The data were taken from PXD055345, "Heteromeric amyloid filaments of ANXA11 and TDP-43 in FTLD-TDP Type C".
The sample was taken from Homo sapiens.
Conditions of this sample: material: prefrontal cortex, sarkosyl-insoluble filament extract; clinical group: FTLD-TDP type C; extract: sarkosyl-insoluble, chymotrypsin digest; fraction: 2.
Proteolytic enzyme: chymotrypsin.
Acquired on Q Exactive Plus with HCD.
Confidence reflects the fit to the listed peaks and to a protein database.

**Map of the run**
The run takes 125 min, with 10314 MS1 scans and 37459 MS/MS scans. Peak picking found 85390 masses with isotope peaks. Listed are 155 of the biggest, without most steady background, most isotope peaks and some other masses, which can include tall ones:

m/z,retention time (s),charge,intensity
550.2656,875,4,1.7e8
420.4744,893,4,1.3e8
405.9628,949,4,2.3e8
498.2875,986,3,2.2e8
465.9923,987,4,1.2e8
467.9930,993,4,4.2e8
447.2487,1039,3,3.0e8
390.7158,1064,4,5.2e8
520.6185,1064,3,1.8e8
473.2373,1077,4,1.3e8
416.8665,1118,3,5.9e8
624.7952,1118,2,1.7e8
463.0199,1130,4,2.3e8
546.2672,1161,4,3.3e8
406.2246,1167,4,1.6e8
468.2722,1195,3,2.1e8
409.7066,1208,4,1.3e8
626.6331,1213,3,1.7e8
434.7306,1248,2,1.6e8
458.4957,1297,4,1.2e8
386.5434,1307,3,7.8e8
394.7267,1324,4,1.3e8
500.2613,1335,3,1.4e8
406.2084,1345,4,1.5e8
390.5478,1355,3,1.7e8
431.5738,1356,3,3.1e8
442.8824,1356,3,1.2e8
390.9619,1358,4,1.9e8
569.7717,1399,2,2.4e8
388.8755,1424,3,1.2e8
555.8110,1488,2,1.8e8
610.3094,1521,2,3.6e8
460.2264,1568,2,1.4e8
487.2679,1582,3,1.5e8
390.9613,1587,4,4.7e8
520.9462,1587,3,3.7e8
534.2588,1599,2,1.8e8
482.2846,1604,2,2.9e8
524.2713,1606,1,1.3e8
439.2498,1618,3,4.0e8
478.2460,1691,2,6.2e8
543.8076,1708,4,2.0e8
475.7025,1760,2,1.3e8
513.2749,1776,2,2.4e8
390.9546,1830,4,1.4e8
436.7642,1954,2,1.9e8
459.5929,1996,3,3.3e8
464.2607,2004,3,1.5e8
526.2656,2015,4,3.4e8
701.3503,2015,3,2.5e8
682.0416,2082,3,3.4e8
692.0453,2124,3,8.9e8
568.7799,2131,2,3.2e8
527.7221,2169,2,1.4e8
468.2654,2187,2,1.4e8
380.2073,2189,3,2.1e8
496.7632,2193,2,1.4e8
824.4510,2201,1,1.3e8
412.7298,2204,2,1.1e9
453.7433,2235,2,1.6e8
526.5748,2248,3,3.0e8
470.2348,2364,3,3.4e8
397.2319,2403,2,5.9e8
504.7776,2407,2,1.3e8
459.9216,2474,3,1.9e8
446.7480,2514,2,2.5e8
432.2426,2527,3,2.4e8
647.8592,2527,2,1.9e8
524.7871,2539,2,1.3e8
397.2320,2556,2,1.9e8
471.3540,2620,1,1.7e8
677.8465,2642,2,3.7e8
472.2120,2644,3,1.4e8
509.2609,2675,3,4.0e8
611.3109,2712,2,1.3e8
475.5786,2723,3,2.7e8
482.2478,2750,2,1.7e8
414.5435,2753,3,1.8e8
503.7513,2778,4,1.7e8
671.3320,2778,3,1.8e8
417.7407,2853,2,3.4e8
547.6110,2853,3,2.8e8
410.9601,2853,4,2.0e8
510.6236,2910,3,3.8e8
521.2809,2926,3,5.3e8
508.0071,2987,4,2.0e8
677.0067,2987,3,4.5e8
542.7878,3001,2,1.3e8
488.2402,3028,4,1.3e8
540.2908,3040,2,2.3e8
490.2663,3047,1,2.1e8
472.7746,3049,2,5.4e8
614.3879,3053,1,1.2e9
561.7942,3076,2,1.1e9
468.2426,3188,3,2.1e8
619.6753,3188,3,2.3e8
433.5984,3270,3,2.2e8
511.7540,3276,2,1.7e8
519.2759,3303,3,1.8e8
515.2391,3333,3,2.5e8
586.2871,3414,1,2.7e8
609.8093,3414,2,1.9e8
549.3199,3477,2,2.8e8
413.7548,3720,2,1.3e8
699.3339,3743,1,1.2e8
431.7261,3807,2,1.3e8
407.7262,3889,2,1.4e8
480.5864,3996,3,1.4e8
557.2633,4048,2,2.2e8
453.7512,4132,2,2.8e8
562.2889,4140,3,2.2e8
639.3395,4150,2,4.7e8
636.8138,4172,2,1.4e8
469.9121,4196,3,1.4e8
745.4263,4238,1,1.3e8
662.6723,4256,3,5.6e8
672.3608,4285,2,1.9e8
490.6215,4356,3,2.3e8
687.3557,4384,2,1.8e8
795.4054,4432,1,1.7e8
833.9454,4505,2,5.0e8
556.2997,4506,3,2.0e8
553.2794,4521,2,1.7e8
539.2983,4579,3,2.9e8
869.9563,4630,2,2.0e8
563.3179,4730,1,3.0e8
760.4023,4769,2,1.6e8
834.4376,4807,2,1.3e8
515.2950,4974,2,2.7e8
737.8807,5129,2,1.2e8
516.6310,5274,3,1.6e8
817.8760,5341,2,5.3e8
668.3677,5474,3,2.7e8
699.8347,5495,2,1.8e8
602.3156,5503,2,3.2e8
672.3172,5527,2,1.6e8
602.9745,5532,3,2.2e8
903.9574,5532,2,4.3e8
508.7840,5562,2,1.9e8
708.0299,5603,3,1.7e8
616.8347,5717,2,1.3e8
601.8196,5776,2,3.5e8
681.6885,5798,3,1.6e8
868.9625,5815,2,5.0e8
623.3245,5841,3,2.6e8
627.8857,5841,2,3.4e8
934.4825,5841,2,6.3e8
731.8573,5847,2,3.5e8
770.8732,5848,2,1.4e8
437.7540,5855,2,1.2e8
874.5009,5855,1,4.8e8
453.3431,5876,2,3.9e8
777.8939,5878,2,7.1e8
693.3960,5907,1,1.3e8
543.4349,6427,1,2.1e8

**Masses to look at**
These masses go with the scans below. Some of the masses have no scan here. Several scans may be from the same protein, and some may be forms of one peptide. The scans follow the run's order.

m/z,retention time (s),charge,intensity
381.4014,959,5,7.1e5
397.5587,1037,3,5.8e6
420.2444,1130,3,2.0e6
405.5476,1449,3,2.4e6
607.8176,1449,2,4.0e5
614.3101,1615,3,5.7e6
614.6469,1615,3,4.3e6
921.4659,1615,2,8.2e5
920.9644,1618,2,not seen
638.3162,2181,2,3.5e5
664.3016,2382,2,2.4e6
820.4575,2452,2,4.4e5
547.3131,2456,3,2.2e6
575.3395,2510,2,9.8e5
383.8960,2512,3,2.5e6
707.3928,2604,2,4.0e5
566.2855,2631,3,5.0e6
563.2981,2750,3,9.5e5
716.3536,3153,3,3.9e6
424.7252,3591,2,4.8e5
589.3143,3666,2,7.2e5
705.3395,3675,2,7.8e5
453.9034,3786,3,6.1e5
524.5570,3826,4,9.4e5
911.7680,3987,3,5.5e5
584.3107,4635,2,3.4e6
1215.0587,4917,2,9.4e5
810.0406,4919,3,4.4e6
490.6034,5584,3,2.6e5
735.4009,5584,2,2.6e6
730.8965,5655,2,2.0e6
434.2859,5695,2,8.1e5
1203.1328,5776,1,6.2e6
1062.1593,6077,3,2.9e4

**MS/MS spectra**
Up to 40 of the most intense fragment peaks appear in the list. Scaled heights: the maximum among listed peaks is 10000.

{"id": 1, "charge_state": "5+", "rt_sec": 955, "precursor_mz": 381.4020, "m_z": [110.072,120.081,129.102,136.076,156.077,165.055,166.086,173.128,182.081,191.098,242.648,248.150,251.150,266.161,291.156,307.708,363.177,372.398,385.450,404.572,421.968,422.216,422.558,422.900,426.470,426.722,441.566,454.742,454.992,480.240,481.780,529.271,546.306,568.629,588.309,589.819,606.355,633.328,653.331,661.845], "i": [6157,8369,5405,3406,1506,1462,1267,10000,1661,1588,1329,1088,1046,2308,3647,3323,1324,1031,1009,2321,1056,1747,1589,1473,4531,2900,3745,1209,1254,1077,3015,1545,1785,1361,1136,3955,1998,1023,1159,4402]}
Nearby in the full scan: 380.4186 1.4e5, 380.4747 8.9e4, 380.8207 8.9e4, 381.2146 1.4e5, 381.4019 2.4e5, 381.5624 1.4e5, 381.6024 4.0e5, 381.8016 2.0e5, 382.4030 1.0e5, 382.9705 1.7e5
Possible identities: no reliable match

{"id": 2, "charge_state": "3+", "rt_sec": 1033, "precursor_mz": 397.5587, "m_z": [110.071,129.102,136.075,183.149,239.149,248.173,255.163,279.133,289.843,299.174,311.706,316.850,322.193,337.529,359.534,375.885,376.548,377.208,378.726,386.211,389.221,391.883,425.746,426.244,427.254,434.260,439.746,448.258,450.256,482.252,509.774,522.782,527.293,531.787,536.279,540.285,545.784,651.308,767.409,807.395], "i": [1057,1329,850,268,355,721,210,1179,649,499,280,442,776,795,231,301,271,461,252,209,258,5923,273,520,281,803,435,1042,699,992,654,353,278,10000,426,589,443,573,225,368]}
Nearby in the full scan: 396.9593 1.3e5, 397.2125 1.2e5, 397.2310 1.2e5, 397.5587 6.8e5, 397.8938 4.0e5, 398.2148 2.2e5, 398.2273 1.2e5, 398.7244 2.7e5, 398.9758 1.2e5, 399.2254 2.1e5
Possible identities: {"KVRGVDRTPY": "secure, 99%"}
Labelled peaks: 279.133 y2, 536.279 y4, 651.308 y5, 807.395 y7, 482.252 y8++, 531.787 y9++, 522.782 y9-H2O++, 448.258 b8-NH3++, 391.883 p-NH3+++, 136.075 imm. Y

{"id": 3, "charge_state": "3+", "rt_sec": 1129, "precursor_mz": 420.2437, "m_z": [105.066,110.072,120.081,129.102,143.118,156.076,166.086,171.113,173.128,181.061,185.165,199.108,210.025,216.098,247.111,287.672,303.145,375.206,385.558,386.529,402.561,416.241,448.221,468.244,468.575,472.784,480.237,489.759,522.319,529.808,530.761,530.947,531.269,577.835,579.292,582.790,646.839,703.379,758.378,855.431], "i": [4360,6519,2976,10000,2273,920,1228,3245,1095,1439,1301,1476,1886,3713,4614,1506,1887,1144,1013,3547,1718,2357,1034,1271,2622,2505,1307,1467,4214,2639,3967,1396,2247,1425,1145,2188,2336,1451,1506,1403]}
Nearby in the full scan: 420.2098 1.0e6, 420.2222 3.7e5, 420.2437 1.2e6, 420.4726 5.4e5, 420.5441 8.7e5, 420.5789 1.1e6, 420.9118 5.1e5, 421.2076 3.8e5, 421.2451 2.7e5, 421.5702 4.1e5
Possible identities: {"SQVLKEAKKPM": "secure, 99%"}
Labelled peaks: 247.111 y2, 375.206 y3, 287.672 y5++, 703.379 y6, 416.241 y7++, 472.784 y8++, 522.319 y9++, 216.098 b2, 577.835 y10-NH3++

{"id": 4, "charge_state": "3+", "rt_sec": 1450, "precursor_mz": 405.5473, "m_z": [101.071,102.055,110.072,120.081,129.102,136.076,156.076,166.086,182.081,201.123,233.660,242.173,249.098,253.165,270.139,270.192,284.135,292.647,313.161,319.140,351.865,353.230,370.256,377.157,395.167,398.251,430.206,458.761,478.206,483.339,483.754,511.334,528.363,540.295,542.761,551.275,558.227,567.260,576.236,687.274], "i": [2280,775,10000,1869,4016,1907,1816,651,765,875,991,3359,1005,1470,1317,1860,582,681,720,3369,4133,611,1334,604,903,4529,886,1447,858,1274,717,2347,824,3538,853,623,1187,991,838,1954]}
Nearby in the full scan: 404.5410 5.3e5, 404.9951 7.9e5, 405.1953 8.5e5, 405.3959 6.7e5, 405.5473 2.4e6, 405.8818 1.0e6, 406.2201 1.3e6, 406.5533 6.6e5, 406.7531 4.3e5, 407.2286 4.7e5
Possible identities: {"IRQLQEQHY": "secure, 99%"}
Labelled peaks: 182.081 y1, 319.140 y2, 576.236 y4, 551.275 y8++, 270.192 b2, 398.251 b3, 511.334 b4, 558.227 y4-H2O, 687.274 y5-NH3, 542.761 y8-NH3++, 253.165 b2-NH3, 370.256 a3, 483.339 a4, 377.157 internal EQH-H2O, 395.167 internal EQH, 101.071 imm. Q, 102.055 imm. E, 110.072 imm. H, 136.076 imm. Y

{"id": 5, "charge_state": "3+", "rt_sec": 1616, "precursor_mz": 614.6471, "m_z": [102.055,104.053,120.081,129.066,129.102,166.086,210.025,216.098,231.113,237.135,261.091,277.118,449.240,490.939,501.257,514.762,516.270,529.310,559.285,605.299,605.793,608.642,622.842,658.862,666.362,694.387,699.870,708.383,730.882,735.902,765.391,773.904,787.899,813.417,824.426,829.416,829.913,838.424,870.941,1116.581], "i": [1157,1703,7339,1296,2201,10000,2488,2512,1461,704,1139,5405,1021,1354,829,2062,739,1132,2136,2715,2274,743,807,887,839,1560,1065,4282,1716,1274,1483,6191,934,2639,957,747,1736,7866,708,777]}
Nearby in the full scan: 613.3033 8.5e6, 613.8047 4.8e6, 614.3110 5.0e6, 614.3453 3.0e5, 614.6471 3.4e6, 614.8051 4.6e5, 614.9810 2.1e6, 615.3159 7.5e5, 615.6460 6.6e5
Possible identities: {"TNSEKSKKAREGVMEF isolated at M+1": "probable, 90%"}
Labelled peaks: 166.086 y1, 813.417 y14++, 216.098 b2, 708.383 b13++, 773.904 b14++, 838.424 b15++, 277.118 y2-H2O, 699.870 b13-NH3++, 765.391 b14-NH3++, 829.416 b15-H2O++, 829.913 b15-NH3++, 608.642 p-NH3+++, 261.091 internal ME, 102.055 imm. E, 104.053 imm. M, 120.081 imm. F

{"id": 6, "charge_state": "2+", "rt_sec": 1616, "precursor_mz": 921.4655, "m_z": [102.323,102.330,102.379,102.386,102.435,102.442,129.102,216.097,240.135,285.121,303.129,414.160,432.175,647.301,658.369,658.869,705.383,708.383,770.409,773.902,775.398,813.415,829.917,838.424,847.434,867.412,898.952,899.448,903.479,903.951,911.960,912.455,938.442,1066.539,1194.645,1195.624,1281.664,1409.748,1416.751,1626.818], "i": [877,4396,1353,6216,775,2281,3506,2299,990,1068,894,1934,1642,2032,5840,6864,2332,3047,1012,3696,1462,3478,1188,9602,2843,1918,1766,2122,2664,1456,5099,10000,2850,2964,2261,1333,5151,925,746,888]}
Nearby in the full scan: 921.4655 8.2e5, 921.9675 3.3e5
Possible identities: {"TNSEKSKKAREGVMEF isolated at M+1": "secure, 99%"}
Labelled peaks: 867.412 y7, 938.442 y8, 1066.539 y9, 1194.645 y10, 1281.664 y11, 1409.748 y12, 705.383 y12++, 813.415 y14++, 216.097 b2, 303.129 b3, 432.175 b4, 647.301 b6, 775.398 b7, 903.479 b8, 708.383 b13++, 773.902 b14++, 838.424 b15++, 285.121 b3-H2O, 414.160 b4-H2O, 829.917 b15-NH3++, 911.960 p-H2O++, 912.455 p-NH3++

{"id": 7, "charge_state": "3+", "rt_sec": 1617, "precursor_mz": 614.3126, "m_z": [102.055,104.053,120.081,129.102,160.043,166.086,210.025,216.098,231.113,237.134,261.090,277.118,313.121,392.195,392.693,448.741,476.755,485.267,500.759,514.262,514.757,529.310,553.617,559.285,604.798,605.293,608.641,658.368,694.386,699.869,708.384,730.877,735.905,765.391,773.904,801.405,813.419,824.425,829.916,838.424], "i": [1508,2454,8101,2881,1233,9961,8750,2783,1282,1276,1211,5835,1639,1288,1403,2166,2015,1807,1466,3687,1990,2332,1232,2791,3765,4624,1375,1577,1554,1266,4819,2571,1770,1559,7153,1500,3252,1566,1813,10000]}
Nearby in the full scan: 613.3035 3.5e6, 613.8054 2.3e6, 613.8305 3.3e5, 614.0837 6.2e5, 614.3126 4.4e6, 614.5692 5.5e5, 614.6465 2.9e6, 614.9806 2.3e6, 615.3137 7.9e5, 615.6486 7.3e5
Possible identities: {"TNSEKSKKAREGVMEF": "probable, 90%"}
Labelled peaks: 166.086 y1, 813.419 y14++, 216.098 b2, 708.384 b13++, 773.904 b14++, 838.424 b15++, 277.118 y2-H2O, 699.869 b13-NH3++, 765.391 b14-NH3++, 829.916 b15-NH3++, 608.641 p-NH3+++, 261.090 internal ME, 102.055 imm. E, 104.053 imm. M, 120.081 imm. F

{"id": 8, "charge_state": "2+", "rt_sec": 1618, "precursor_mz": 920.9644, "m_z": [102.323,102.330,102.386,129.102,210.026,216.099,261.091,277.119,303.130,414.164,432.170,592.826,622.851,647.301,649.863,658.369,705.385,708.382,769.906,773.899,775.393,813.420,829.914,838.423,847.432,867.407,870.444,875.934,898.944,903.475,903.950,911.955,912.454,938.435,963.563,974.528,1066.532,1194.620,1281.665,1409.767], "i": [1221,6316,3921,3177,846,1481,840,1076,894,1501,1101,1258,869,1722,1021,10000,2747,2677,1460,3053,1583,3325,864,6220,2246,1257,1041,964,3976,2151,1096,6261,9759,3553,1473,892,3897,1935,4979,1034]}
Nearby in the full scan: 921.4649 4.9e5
The same neutral mass as scan 7, at another charge and at about the same time. Recurring here: scan 7's b2, b13++, b14++, b15++ and y14++.
Possible identities: {"TNSEKSKKAREGVMEF": "secure, 99%"}
Labelled peaks: 867.407 y7, 938.435 y8, 1066.532 y9, 1194.620 y10, 1281.665 y11, 1409.767 y12, 705.385 y12++, 769.906 y13++, 813.420 y14++, 870.444 y15++, 216.099 b2, 303.130 b3, 432.170 b4, 647.301 b6, 775.393 b7, 903.475 b8, 974.528 b9, 708.382 b13++, 773.899 b14++, 838.423 b15++, 277.119 y2-H2O, 414.164 b4-H2O, 829.914 b15-NH3++, 911.955 p-H2O++, 912.454 p-NH3++, 261.091 internal ME

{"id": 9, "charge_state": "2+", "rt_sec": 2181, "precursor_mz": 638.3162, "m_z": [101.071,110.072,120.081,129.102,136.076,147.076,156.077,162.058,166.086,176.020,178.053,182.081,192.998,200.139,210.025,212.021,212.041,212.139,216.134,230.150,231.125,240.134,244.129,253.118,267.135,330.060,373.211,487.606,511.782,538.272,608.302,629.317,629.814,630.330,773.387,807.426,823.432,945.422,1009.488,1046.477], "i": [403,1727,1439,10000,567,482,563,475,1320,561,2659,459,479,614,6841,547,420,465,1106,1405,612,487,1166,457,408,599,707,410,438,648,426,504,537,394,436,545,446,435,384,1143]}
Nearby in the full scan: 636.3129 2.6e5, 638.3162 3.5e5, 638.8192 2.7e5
Possible identities: {"TKTGDKGFSSTF": "probable, 90%"}
Labelled peaks: 166.086 y1, 267.135 y2, 773.387 y7, 945.422 y9, 1046.477 y10, 230.150 b2, 1009.488 b10, 212.139 b2-H2O, 629.317 p-H2O++, 629.814 p-NH3++, 120.081 imm. F

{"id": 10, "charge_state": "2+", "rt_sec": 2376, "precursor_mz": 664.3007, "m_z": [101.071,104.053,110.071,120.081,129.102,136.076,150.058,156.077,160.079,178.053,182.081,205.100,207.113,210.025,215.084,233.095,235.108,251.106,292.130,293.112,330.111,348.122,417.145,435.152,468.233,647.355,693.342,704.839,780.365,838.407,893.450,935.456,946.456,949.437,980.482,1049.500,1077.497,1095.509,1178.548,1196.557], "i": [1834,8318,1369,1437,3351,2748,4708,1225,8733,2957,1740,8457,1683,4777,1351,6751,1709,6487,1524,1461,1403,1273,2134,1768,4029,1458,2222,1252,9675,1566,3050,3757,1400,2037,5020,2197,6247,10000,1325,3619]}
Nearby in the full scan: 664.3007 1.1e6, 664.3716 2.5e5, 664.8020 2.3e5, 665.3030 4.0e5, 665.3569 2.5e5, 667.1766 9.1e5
Possible identities: {"MTDSISRASQTM": "secure, 99%"}
Labelled peaks: 150.058 y1, 251.106 y2, 780.365 y7, 893.450 y8, 980.482 y9, 1095.509 y10, 1196.557 y11, 233.095 b2, 348.122 b3, 435.152 b4, 949.437 b9, 1077.497 b10, 1178.548 b11, 215.084 b2-H2O, 330.111 b3-H2O, 417.145 b4-H2O, 205.100 a2, 1049.500 a10, 101.071 imm. Q, 104.053 imm. M

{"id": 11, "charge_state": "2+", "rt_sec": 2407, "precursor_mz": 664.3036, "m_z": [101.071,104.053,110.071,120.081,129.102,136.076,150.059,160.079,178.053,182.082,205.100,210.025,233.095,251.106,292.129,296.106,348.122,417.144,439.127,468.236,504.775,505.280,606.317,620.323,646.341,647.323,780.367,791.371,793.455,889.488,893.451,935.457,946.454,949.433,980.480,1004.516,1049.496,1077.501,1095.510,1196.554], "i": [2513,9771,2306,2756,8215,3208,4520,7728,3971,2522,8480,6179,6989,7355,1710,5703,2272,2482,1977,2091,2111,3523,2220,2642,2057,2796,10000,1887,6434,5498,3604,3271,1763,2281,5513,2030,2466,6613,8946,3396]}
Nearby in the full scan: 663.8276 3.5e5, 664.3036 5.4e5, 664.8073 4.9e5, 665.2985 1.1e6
Same precursor as scan 10. The peaks in common include scan 10's b10, y1, y2, y7, y8, y9, y10 and y11.
Possible identities: {"MTDSISRASQTM": "secure, 99%"}
Labelled peaks: 150.059 y1, 251.106 y2, 780.367 y7, 893.451 y8, 980.480 y9, 1095.510 y10, 1196.554 y11, 233.095 b2, 348.122 b3, 791.371 b7, 949.433 b9, 1077.501 b10, 417.144 b4-H2O, 205.100 a2, 101.071 imm. Q, 104.053 imm. M

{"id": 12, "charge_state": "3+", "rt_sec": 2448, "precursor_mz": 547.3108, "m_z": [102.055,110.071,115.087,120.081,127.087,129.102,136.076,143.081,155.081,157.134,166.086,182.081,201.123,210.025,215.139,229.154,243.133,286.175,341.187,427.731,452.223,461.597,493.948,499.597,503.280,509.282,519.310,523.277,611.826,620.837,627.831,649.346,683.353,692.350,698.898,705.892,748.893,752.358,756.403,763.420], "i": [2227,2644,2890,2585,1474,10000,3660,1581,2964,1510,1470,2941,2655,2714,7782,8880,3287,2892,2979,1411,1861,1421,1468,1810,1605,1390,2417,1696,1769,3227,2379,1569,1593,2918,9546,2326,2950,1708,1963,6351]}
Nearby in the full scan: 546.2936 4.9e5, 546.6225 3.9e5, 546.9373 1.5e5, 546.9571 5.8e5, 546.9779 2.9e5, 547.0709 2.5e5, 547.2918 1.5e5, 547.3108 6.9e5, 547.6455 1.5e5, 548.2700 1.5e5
Possible identities: {"LEGKRAVEDKNIGPL isolated at M+1": "probable, 90%"}
Labelled peaks: 229.154 y2, 286.175 y3, 698.898 y13++, 763.420 y14++, 509.282 y14+++, 243.133 b2, 620.837 b11++, 705.892 b13++, 611.826 b11-H2O++, 215.139 a2, 102.055 imm. E

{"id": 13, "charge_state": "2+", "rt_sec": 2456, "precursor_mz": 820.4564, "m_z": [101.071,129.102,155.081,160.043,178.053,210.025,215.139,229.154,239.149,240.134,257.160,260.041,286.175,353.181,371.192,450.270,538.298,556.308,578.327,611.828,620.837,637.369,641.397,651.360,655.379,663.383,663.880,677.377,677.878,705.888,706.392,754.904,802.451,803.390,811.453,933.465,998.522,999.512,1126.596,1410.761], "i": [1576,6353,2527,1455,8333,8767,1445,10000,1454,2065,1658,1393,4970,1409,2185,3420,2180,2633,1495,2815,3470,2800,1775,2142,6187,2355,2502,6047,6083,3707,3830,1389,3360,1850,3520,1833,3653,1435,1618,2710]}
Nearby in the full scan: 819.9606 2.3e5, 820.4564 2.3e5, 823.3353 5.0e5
Possible identities: {"LEGKRAVEDKNIGPL isolated at M+1": "probable, 85%"}
Labelled peaks: 229.154 y2, 286.175 y3, 641.397 y6, 998.522 b9, 620.837 b11++, 677.377 b12++, 1410.761 b13, 705.888 b13++, 754.904 y14-NH3++, 611.828 b11-H2O++, 215.139 a2, 811.453 p-NH3++, 155.081 internal GP, 677.878 b12++ M+1, 706.392 b13++ M+1

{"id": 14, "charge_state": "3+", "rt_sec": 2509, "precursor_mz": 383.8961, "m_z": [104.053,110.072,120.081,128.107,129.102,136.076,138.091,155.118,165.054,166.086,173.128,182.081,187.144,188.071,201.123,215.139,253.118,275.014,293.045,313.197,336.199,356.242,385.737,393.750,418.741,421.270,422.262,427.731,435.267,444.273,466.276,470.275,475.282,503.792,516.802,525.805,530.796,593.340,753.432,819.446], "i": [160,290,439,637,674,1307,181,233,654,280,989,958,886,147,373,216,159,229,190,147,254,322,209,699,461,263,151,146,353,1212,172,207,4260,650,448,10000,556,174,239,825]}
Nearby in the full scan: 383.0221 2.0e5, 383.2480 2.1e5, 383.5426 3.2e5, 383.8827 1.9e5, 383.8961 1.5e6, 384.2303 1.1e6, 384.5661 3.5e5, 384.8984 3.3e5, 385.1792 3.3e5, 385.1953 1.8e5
Possible identities: {"VTISRGRVVY": "secure, 99%"}
Labelled peaks: 182.081 y1, 593.340 y5, 418.741 y7++, 475.282 y8++, 525.805 y9++, 201.123 b2, 385.737 b7++, 435.267 b8++, 819.446 y7-NH3, 466.276 y8-H2O++, 516.802 y9-H2O++, 753.432 b7-NH3, 173.128 a2, 187.144 internal TI-CO, 215.139 internal TI, 313.197 internal GRV, 136.076 imm. Y

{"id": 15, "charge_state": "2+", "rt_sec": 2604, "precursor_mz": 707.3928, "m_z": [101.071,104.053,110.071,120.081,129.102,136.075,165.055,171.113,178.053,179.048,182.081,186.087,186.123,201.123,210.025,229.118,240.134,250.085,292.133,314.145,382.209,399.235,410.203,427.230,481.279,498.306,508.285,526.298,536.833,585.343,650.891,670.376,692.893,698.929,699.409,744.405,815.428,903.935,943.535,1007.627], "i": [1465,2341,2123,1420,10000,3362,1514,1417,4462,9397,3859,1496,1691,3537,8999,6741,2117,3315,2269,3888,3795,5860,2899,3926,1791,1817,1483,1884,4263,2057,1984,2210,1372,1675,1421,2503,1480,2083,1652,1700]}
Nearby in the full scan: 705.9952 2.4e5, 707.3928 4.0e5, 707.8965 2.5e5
Possible identities: {"VEIEKAPKVVAAC[Carbamidomethyl]": "probable, 85%"}
Labelled peaks: 179.048 y1, 250.085 y2, 744.405 y7, 943.535 y9, 229.118 b2, 670.376 b6, 201.123 a2

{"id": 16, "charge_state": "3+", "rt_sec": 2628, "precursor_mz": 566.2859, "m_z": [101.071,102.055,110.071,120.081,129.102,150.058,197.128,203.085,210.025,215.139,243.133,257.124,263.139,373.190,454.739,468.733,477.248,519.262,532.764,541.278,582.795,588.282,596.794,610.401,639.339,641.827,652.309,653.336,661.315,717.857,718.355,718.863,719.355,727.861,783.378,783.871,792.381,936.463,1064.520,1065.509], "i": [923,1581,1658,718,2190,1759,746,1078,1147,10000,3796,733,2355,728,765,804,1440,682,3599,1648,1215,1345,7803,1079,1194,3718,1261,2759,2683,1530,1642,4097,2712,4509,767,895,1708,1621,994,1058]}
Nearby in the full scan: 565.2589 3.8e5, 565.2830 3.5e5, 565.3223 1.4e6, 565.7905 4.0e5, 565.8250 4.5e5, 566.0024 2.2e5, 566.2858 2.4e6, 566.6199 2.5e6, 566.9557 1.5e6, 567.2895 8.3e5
Possible identities: unidentified

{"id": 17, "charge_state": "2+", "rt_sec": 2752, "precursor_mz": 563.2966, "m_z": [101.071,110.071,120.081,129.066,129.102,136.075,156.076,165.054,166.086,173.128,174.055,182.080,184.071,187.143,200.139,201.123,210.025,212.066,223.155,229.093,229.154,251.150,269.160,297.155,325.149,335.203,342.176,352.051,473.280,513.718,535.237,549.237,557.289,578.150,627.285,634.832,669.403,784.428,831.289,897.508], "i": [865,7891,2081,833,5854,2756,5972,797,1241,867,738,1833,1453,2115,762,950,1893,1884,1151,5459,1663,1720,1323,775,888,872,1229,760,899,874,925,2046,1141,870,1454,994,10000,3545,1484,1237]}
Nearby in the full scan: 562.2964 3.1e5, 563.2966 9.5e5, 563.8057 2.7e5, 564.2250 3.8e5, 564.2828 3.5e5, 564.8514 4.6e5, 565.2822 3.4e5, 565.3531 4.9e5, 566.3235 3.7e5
Possible identities: no peptide assigned

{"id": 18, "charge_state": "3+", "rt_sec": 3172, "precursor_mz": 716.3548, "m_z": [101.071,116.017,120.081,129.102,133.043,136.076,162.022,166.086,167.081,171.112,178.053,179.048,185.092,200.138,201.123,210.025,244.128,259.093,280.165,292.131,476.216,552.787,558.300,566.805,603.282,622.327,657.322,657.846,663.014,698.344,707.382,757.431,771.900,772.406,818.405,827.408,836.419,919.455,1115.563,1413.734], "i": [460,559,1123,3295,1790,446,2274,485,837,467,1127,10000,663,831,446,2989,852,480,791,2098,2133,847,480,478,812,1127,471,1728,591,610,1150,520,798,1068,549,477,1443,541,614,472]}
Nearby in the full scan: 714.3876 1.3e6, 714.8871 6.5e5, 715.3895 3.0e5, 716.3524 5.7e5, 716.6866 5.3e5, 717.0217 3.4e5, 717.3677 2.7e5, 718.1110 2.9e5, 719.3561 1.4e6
Possible identities: {"AKC[Carbamidomethyl]VKAVTEGAQAVEEPSIC[Carbamidomethyl]": "secure, 99%"}
Labelled peaks: 179.048 y1, 292.131 y2, 476.216 y4, 200.138 b2, 757.431 b7, 558.300 b11++, 622.327 b12++, 657.846 b13++, 1413.734 b14, 707.382 b14++, 771.900 b15++, 836.419 b16++, 827.408 b16-H2O++, 919.455 b18-H2O++, 167.081 internal PS-H2O, 171.112 internal AV, 185.092 internal PS, 201.123 internal VT, 259.093 internal EE, 101.071 imm. Q, 133.043 imm. C(cam), 772.406 b15++ M+1

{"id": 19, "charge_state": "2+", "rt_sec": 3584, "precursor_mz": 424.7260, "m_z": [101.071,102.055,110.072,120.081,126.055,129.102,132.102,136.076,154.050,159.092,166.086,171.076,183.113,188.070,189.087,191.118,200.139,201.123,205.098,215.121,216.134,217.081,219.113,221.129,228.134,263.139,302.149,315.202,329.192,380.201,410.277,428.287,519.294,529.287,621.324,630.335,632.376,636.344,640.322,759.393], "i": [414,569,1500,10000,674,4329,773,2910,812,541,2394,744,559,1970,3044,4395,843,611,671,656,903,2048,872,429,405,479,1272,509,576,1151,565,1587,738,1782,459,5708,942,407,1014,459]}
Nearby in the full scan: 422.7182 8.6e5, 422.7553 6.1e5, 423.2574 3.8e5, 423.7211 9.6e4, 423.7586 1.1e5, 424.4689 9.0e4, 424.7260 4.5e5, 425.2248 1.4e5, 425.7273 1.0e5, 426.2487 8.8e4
Possible identities: {"AFTARPW": "probable, 85%"}
Labelled peaks: 205.098 y1, 302.149 y2, 529.287 y4, 630.335 y5, 219.113 b2, 759.393 y6-H2O, 380.201 y6-H2O++, 191.118 a2, 329.192 internal TAR, 120.081 imm. F, 159.092 imm. W

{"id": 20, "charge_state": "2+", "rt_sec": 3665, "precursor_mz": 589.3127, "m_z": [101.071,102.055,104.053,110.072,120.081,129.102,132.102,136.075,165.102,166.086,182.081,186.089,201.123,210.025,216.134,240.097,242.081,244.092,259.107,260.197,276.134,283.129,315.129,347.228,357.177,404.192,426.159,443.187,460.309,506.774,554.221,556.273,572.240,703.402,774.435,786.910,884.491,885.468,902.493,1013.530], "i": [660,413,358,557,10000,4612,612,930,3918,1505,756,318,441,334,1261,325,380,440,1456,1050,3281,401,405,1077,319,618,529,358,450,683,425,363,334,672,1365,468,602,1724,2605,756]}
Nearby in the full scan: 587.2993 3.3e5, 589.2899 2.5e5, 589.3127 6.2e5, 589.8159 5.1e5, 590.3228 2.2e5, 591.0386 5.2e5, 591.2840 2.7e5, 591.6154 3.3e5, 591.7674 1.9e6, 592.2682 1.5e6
Possible identities: {"FQQANELSKL": "secure, 99%"}
Labelled peaks: 132.102 y1, 260.197 y2, 347.228 y3, 460.309 y4, 703.402 y6, 774.435 y7, 902.493 y8, 276.134 b2, 404.192 b3, 885.468 y8-NH3, 1013.530 y9-NH3, 506.774 y9-H2O++, 259.107 b2-NH3, 572.240 b5-NH3, 186.089 internal AN, 201.123 internal LS, 216.134 internal SK, 244.092 internal NE, 315.129 internal ANE, 357.177 internal NEL, 443.187 internal QANE, 101.071 imm. Q, 102.055 imm. E, 120.081 imm. F

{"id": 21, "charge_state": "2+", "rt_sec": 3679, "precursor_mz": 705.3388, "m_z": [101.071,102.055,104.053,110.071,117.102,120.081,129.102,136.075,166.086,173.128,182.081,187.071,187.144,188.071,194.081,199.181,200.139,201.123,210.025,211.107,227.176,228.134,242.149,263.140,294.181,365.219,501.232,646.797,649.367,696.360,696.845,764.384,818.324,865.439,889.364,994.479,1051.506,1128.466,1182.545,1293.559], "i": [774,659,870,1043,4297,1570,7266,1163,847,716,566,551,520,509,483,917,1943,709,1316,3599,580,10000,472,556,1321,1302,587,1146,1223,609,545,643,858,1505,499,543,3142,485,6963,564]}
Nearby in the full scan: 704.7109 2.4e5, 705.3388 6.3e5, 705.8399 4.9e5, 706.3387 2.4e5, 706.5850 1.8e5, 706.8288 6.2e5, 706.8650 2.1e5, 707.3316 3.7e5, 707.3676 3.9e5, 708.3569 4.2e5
Possible identities: {"VQMGETDANVAKF": "secure, 99%"}
Labelled peaks: 166.086 y1, 294.181 y2, 365.219 y3, 649.367 y6, 865.439 y8, 994.479 y9, 1051.506 y10, 1182.545 y11, 228.134 b2, 646.797 y12-H2O++, 211.107 b2-NH3, 200.139 a2, 187.071 internal GE, 101.071 imm. Q, 102.055 imm. E, 104.053 imm. M, 120.081 imm. F

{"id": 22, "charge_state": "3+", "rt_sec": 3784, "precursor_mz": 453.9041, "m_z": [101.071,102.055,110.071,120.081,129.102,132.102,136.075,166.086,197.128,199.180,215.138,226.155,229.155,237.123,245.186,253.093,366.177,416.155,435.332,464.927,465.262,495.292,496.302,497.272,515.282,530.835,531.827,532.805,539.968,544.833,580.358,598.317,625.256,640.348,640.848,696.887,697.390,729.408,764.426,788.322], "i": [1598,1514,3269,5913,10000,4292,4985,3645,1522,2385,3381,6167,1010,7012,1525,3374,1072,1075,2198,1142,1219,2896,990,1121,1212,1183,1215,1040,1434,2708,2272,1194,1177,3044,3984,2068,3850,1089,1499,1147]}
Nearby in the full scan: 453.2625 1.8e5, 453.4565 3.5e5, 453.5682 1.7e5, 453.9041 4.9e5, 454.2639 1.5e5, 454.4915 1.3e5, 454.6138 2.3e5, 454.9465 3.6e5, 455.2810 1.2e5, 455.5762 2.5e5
Possible identities: {"TYDHLGDSPKIL isolated at M+1": "uncertain, 55%"}
Labelled peaks: 132.102 y1, 245.186 y2, 729.408 y7, 237.123 a2, 366.177 internal DHL, 416.155 internal YDH, 110.071 imm. H, 136.075 imm. Y

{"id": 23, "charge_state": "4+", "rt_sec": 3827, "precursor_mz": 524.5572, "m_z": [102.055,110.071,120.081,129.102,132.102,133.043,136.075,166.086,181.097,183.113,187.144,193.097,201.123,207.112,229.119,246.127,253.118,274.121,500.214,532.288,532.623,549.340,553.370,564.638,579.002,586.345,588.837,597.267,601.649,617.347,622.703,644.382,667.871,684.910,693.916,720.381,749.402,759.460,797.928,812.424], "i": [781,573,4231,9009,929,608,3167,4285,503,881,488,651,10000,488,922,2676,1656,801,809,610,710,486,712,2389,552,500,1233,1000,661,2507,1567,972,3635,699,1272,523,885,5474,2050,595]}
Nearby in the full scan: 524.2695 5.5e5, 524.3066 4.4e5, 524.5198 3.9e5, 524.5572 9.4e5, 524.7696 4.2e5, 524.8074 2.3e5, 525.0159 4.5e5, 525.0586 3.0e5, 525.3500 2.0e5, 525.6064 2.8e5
Possible identities: {"DLGYKPGVEAIRKNPPKVL isolated at M+1": "probable, 85%"}
Labelled peaks: 132.102 y1, 553.370 y5, 759.460 y14++, 549.340 y15+++, 622.703 y17+++, 229.119 b2, 812.424 b8-H2O, 201.123 a2, 102.055 imm. E, 136.075 imm. Y

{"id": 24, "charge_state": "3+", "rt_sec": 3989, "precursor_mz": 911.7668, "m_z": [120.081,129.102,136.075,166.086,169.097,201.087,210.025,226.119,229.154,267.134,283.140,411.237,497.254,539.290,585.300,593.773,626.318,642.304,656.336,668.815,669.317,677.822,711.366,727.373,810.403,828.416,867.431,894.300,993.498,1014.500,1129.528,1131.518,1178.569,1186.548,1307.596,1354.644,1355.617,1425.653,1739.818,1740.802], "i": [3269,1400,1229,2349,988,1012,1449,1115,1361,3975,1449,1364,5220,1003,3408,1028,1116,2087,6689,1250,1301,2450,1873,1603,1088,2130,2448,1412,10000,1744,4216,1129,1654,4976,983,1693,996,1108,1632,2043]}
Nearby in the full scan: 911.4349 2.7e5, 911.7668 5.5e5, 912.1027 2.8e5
Possible identities: {"RLAEDAPNFDGPAAEGQPGQKQSTTF isolated at M+1": "secure, 99%"}
Labelled peaks: 166.086 y1, 267.134 y2, 711.366 y6, 993.498 y9, 497.254 y9++, 1178.569 y11, 585.300 b5, 656.336 b6, 867.431 b8, 1014.500 b9, 1129.528 b10, 1186.548 b11, 593.773 b11++, 642.304 b12++, 1354.644 b13, 677.822 b13++, 668.815 b13-H2O++, 169.097 internal AP, 201.087 internal AE, 226.119 internal QP, 283.140 internal APN, 411.237 internal PGQK, 539.290 internal PGQKQ, 120.081 imm. F, 669.317 b13-H2O++ M+1

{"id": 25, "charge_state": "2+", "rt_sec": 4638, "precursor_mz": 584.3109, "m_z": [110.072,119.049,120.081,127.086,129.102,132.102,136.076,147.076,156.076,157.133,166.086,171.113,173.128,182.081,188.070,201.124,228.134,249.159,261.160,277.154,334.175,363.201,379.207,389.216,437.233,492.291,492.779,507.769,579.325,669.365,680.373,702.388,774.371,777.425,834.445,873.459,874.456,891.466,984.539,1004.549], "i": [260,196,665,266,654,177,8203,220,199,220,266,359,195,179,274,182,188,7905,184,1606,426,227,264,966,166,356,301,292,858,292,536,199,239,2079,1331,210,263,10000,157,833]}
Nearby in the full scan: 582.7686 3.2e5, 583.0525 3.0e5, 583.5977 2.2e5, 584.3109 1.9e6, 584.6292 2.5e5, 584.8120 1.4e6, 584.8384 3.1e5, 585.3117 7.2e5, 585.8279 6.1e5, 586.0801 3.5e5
Possible identities: {"YLGGPTSIRGF": "secure, 99%"}
Labelled peaks: 166.086 y1, 379.207 y3, 492.291 y4, 579.325 y5, 680.373 y6, 777.425 y7, 389.216 y7++, 834.445 y8, 891.466 y9, 1004.549 y10, 277.154 b2, 334.175 b3, 873.459 y9-H2O, 437.233 y9-H2O++, 249.159 a2, 171.113 internal LG, 173.128 internal SI-CO, 201.124 internal SI, 228.134 internal LGG, 120.081 imm. F, 136.076 imm. Y

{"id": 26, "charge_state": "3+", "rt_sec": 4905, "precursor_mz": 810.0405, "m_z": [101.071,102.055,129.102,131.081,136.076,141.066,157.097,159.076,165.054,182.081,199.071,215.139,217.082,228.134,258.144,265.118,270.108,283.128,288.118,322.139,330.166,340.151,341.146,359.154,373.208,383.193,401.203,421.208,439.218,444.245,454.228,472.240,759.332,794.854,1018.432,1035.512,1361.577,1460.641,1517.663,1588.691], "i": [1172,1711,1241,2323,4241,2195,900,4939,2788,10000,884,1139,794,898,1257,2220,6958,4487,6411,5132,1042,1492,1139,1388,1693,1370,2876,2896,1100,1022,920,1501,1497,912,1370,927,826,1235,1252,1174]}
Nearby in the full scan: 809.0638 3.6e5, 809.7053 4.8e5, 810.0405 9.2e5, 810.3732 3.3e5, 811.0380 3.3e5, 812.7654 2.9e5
Possible identities: {"ASEIAGVDDLGTTGRGNDMQVGTY isolated at M+1": "probable, 85%"}
Labelled peaks: 182.081 y1, 283.128 y2, 340.151 y3, 439.218 y4, 159.076 b2, 288.118 b3, 401.203 b4, 472.240 b5, 265.118 y2-H2O, 322.139 y3-H2O, 421.208 y4-H2O, 141.066 b2-H2O, 270.108 b3-H2O, 383.193 b4-H2O, 454.228 b5-H2O, 131.081 a2, 373.208 a4, 444.245 a5, 129.102 internal GV-CO, 157.097 internal GV, 199.071 internal SE-H2O, 217.082 internal SE, 228.134 internal QV, 258.144 internal VGT, 330.166 internal SEI, 101.071 imm. Q, 102.055 imm. E, 136.076 imm. Y

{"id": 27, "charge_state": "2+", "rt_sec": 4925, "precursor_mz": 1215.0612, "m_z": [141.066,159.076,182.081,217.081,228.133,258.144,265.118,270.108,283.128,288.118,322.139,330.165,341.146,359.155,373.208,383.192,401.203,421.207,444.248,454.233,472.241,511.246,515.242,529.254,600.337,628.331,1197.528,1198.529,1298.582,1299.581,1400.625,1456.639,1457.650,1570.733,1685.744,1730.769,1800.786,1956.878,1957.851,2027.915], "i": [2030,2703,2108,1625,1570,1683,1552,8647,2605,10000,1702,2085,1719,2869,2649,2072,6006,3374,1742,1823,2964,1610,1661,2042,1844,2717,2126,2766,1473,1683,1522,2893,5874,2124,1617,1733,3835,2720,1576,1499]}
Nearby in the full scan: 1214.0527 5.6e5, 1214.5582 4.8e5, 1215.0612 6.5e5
Possible identities: {"ASEIAGVDDLGTTGRGN[Deamidated]DMQVGTY isolated at M+1": "probable, 90%"}
Labelled peaks: 182.081 y1, 283.128 y2, 1198.529 y11, 1299.581 y12, 1400.625 y13, 1457.650 y14, 1570.733 y15, 1685.744 y16, 1800.786 y17, 1956.878 y19, 2027.915 y20, 159.076 b2, 288.118 b3, 401.203 b4, 472.241 b5, 529.254 b6, 628.331 b7, 1730.769 b18, 265.118 y2-H2O, 322.139 y3-H2O, 421.207 y4-H2O, 141.066 b2-H2O, 270.108 b3-H2O, 383.192 b4-H2O, 454.233 b5-H2O, 511.246 b6-H2O, 373.208 a4, 444.248 a5, 600.337 a7, 217.081 internal SE, 228.133 internal QV, 258.144 internal VGT, 330.165 internal SEI

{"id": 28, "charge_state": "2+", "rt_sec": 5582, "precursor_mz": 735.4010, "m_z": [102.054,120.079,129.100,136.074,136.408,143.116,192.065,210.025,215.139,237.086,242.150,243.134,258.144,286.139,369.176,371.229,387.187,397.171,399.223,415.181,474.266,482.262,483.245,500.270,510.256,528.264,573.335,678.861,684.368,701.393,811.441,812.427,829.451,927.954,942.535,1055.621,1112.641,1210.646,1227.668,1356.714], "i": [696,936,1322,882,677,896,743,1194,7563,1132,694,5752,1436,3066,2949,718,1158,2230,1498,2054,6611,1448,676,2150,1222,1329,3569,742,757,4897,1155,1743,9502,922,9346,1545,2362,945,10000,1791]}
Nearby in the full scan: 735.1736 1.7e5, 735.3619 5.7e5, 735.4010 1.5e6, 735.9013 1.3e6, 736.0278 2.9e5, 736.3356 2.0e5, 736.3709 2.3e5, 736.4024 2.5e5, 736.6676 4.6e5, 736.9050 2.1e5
Possible identities: {"IEN[Deamidated]GIIQQVGREL": "secure, 99%"}
Labelled peaks: 474.266 y4, 573.335 y5, 701.393 y6, 829.451 y7, 942.535 y8, 1055.621 y9, 1112.641 y10, 1227.668 y11, 1356.714 y12, 678.861 y12++, 243.134 b2, 415.181 b4, 528.264 b5, 684.368 y6-NH3, 811.441 y7-H2O, 812.427 y7-NH3, 1210.646 y11-NH3, 397.171 b4-H2O, 510.256 b5-H2O, 215.139 a2, 387.187 a4, 500.270 a5, 242.150 internal IQ, 286.139 internal N[Deamidated]GI, 399.223 internal N[Deamidated]GII, 102.054 imm. E

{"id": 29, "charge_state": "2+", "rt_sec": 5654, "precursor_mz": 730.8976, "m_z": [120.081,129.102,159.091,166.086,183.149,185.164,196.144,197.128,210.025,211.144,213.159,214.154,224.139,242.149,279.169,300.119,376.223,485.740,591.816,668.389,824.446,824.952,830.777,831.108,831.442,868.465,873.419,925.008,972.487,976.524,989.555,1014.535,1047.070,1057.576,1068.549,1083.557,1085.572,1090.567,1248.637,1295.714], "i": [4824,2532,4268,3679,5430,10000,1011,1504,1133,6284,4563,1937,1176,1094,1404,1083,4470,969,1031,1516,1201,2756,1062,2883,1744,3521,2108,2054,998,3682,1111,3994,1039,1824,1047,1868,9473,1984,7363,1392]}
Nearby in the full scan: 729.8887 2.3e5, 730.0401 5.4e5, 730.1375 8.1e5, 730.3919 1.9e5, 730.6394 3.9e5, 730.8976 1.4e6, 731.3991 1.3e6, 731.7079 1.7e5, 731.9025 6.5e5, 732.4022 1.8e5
Possible identities: {"LVGTNPRFEAPLF": "secure, 99%"}
Labelled peaks: 166.086 y1, 279.169 y2, 376.223 y3, 976.524 y8, 1090.567 y9, 1248.637 y11, 213.159 b2, 1014.535 b9, 1085.572 b10, 591.816 b11++, 1295.714 b12, 868.465 b8-NH3, 1068.549 b10-NH3, 185.164 a2, 1057.576 a10, 183.149 internal PL-CO, 211.144 internal PL, 120.081 imm. F

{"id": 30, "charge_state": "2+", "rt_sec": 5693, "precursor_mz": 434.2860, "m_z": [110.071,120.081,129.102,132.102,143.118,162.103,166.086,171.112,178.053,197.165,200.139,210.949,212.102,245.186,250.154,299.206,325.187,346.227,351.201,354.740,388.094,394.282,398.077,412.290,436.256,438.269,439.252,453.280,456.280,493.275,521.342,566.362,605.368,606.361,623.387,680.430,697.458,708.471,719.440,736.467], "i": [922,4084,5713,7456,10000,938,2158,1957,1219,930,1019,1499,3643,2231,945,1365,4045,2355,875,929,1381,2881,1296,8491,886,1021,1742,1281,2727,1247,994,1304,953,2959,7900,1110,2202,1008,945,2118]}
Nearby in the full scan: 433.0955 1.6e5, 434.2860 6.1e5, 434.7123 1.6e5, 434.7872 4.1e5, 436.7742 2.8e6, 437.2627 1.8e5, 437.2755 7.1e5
Possible identities: {"GLKLPNLL": "secure, 99%"}
Labelled peaks: 132.102 y1, 245.186 y2, 456.280 y4, 697.458 y6, 171.112 b2, 299.206 b3, 412.290 b4, 623.387 b6, 736.467 b7, 438.269 y4-H2O, 439.252 y4-NH3, 680.430 y6-NH3, 394.282 b4-H2O, 606.361 b6-NH3, 719.440 b7-NH3, 143.118 a2, 708.471 a7, 212.102 internal PN, 325.187 internal LPN, 453.280 internal KLPN

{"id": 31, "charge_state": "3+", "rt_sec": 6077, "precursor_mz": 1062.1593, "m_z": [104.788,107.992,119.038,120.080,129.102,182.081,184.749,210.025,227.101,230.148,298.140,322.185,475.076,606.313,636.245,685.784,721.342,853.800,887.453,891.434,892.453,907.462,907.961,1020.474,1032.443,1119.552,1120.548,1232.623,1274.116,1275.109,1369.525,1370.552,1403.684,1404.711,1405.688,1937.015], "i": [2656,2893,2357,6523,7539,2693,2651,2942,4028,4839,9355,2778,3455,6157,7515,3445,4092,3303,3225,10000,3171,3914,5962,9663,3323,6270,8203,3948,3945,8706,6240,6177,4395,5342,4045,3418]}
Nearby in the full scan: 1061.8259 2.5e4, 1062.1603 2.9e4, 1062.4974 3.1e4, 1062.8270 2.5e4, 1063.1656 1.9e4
Possible identities: unidentified

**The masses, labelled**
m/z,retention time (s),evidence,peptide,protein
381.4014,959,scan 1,unlabelled,-
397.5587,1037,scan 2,KVRGVDRTPY,DPYSL5
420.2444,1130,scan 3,SQVLKEAKKPM,NDUFS1
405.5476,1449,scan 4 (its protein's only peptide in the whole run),IRQLQEQHY,ACBD3 (rests on one peptide)
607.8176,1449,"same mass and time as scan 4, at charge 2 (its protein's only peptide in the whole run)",IRQLQEQHY,ACBD3 (rests on one peptide)
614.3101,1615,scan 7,TNSEKSKKAREGVMEF,NDUFS1
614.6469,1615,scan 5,TNSEKSKKAREGVMEF isolated at M+1,NDUFS1
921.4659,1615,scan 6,TNSEKSKKAREGVMEF isolated at M+1,NDUFS1
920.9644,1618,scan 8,TNSEKSKKAREGVMEF,NDUFS1
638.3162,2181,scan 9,TKTGDKGFSSTF,MMAB
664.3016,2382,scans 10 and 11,MTDSISRASQTM,NDUFS1
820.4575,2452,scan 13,LEGKRAVEDKNIGPL isolated at M+1,NDUFS1
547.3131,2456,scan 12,LEGKRAVEDKNIGPL isolated at M+1,NDUFS1
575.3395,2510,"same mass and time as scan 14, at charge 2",VTISRGRVVY,DPYSL5
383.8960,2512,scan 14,VTISRGRVVY,DPYSL5
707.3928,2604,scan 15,VEIEKAPKVVAAC[Carbamidomethyl],NDUFS1
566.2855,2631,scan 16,unlabelled,-
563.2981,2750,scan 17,unlabelled,-
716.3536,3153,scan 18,AKC[Carbamidomethyl]VKAVTEGAQAVEEPSIC[Carbamidomethyl],NDUFS1
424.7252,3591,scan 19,AFTARPW,NDUFS1
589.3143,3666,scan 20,FQQANELSKL,NDUFS1
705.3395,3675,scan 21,VQMGETDANVAKF,MMAB
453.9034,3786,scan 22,TYDHLGDSPKIL isolated at M+1 (uncertain),"NDUFS1, if the peptide is right"
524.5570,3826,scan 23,DLGYKPGVEAIRKNPPKVL isolated at M+1,NDUFS1
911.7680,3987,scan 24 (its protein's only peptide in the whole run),RLAEDAPNFDGPAAEGQPGQKQSTTF isolated at M+1,EIF4G2 (rests on one peptide)
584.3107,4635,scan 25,YLGGPTSIRGF,SAMM50
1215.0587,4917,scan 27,ASEIAGVDDLGTTGRGN[Deamidated]DMQVGTY isolated at M+1,NDUFS1
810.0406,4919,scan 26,ASEIAGVDDLGTTGRGNDMQVGTY isolated at M+1,NDUFS1
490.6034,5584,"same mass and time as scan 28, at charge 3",IEN[Deamidated]GIIQQVGREL,DPYSL5
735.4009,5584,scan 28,IEN[Deamidated]GIIQQVGREL,DPYSL5
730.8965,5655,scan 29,LVGTNPRFEAPLF,NDUFS1
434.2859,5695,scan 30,GLKLPNLL,SAMM50
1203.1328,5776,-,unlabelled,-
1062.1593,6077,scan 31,unlabelled,-

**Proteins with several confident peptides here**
- Scans 2, 14 and 28: 3 peptides of Dihydropyrimidinase-related protein 5 (DPYSL5, Q9BPU6). These scans cover residues 30-42, 438-447 and 483-492 of its 564 residues.
- Scans 3, 5, 6, 7, 8, 10, 11, 12, 13, 15, 18, 19, 20, 23, 26, 27 and 29: 11 peptides of NADH-ubiquinone oxidoreductase 75 kDa subunit, mitochondrial (NDUFS1, P28331). These scans cover residues 80-92, 104-119, 154-168, 186-209, 237-243, 402-414, 463-473, 527-545, 665-674 and 696-727 of its 727 residues. Scan 22 may belong here too.
- Scans 9 and 21: 2 peptides of Corrinoid adenosyltransferase MMAB (MMAB, Q96EY8). These scans cover residues 60-71 and 200-212 of its 250 residues.
- Scans 25 and 30: 2 peptides of Sorting and assembly machinery component 50 homolog (SAMM50, Q9Y512). These scans cover residues 146-153 and 338-348 of its 469 residues.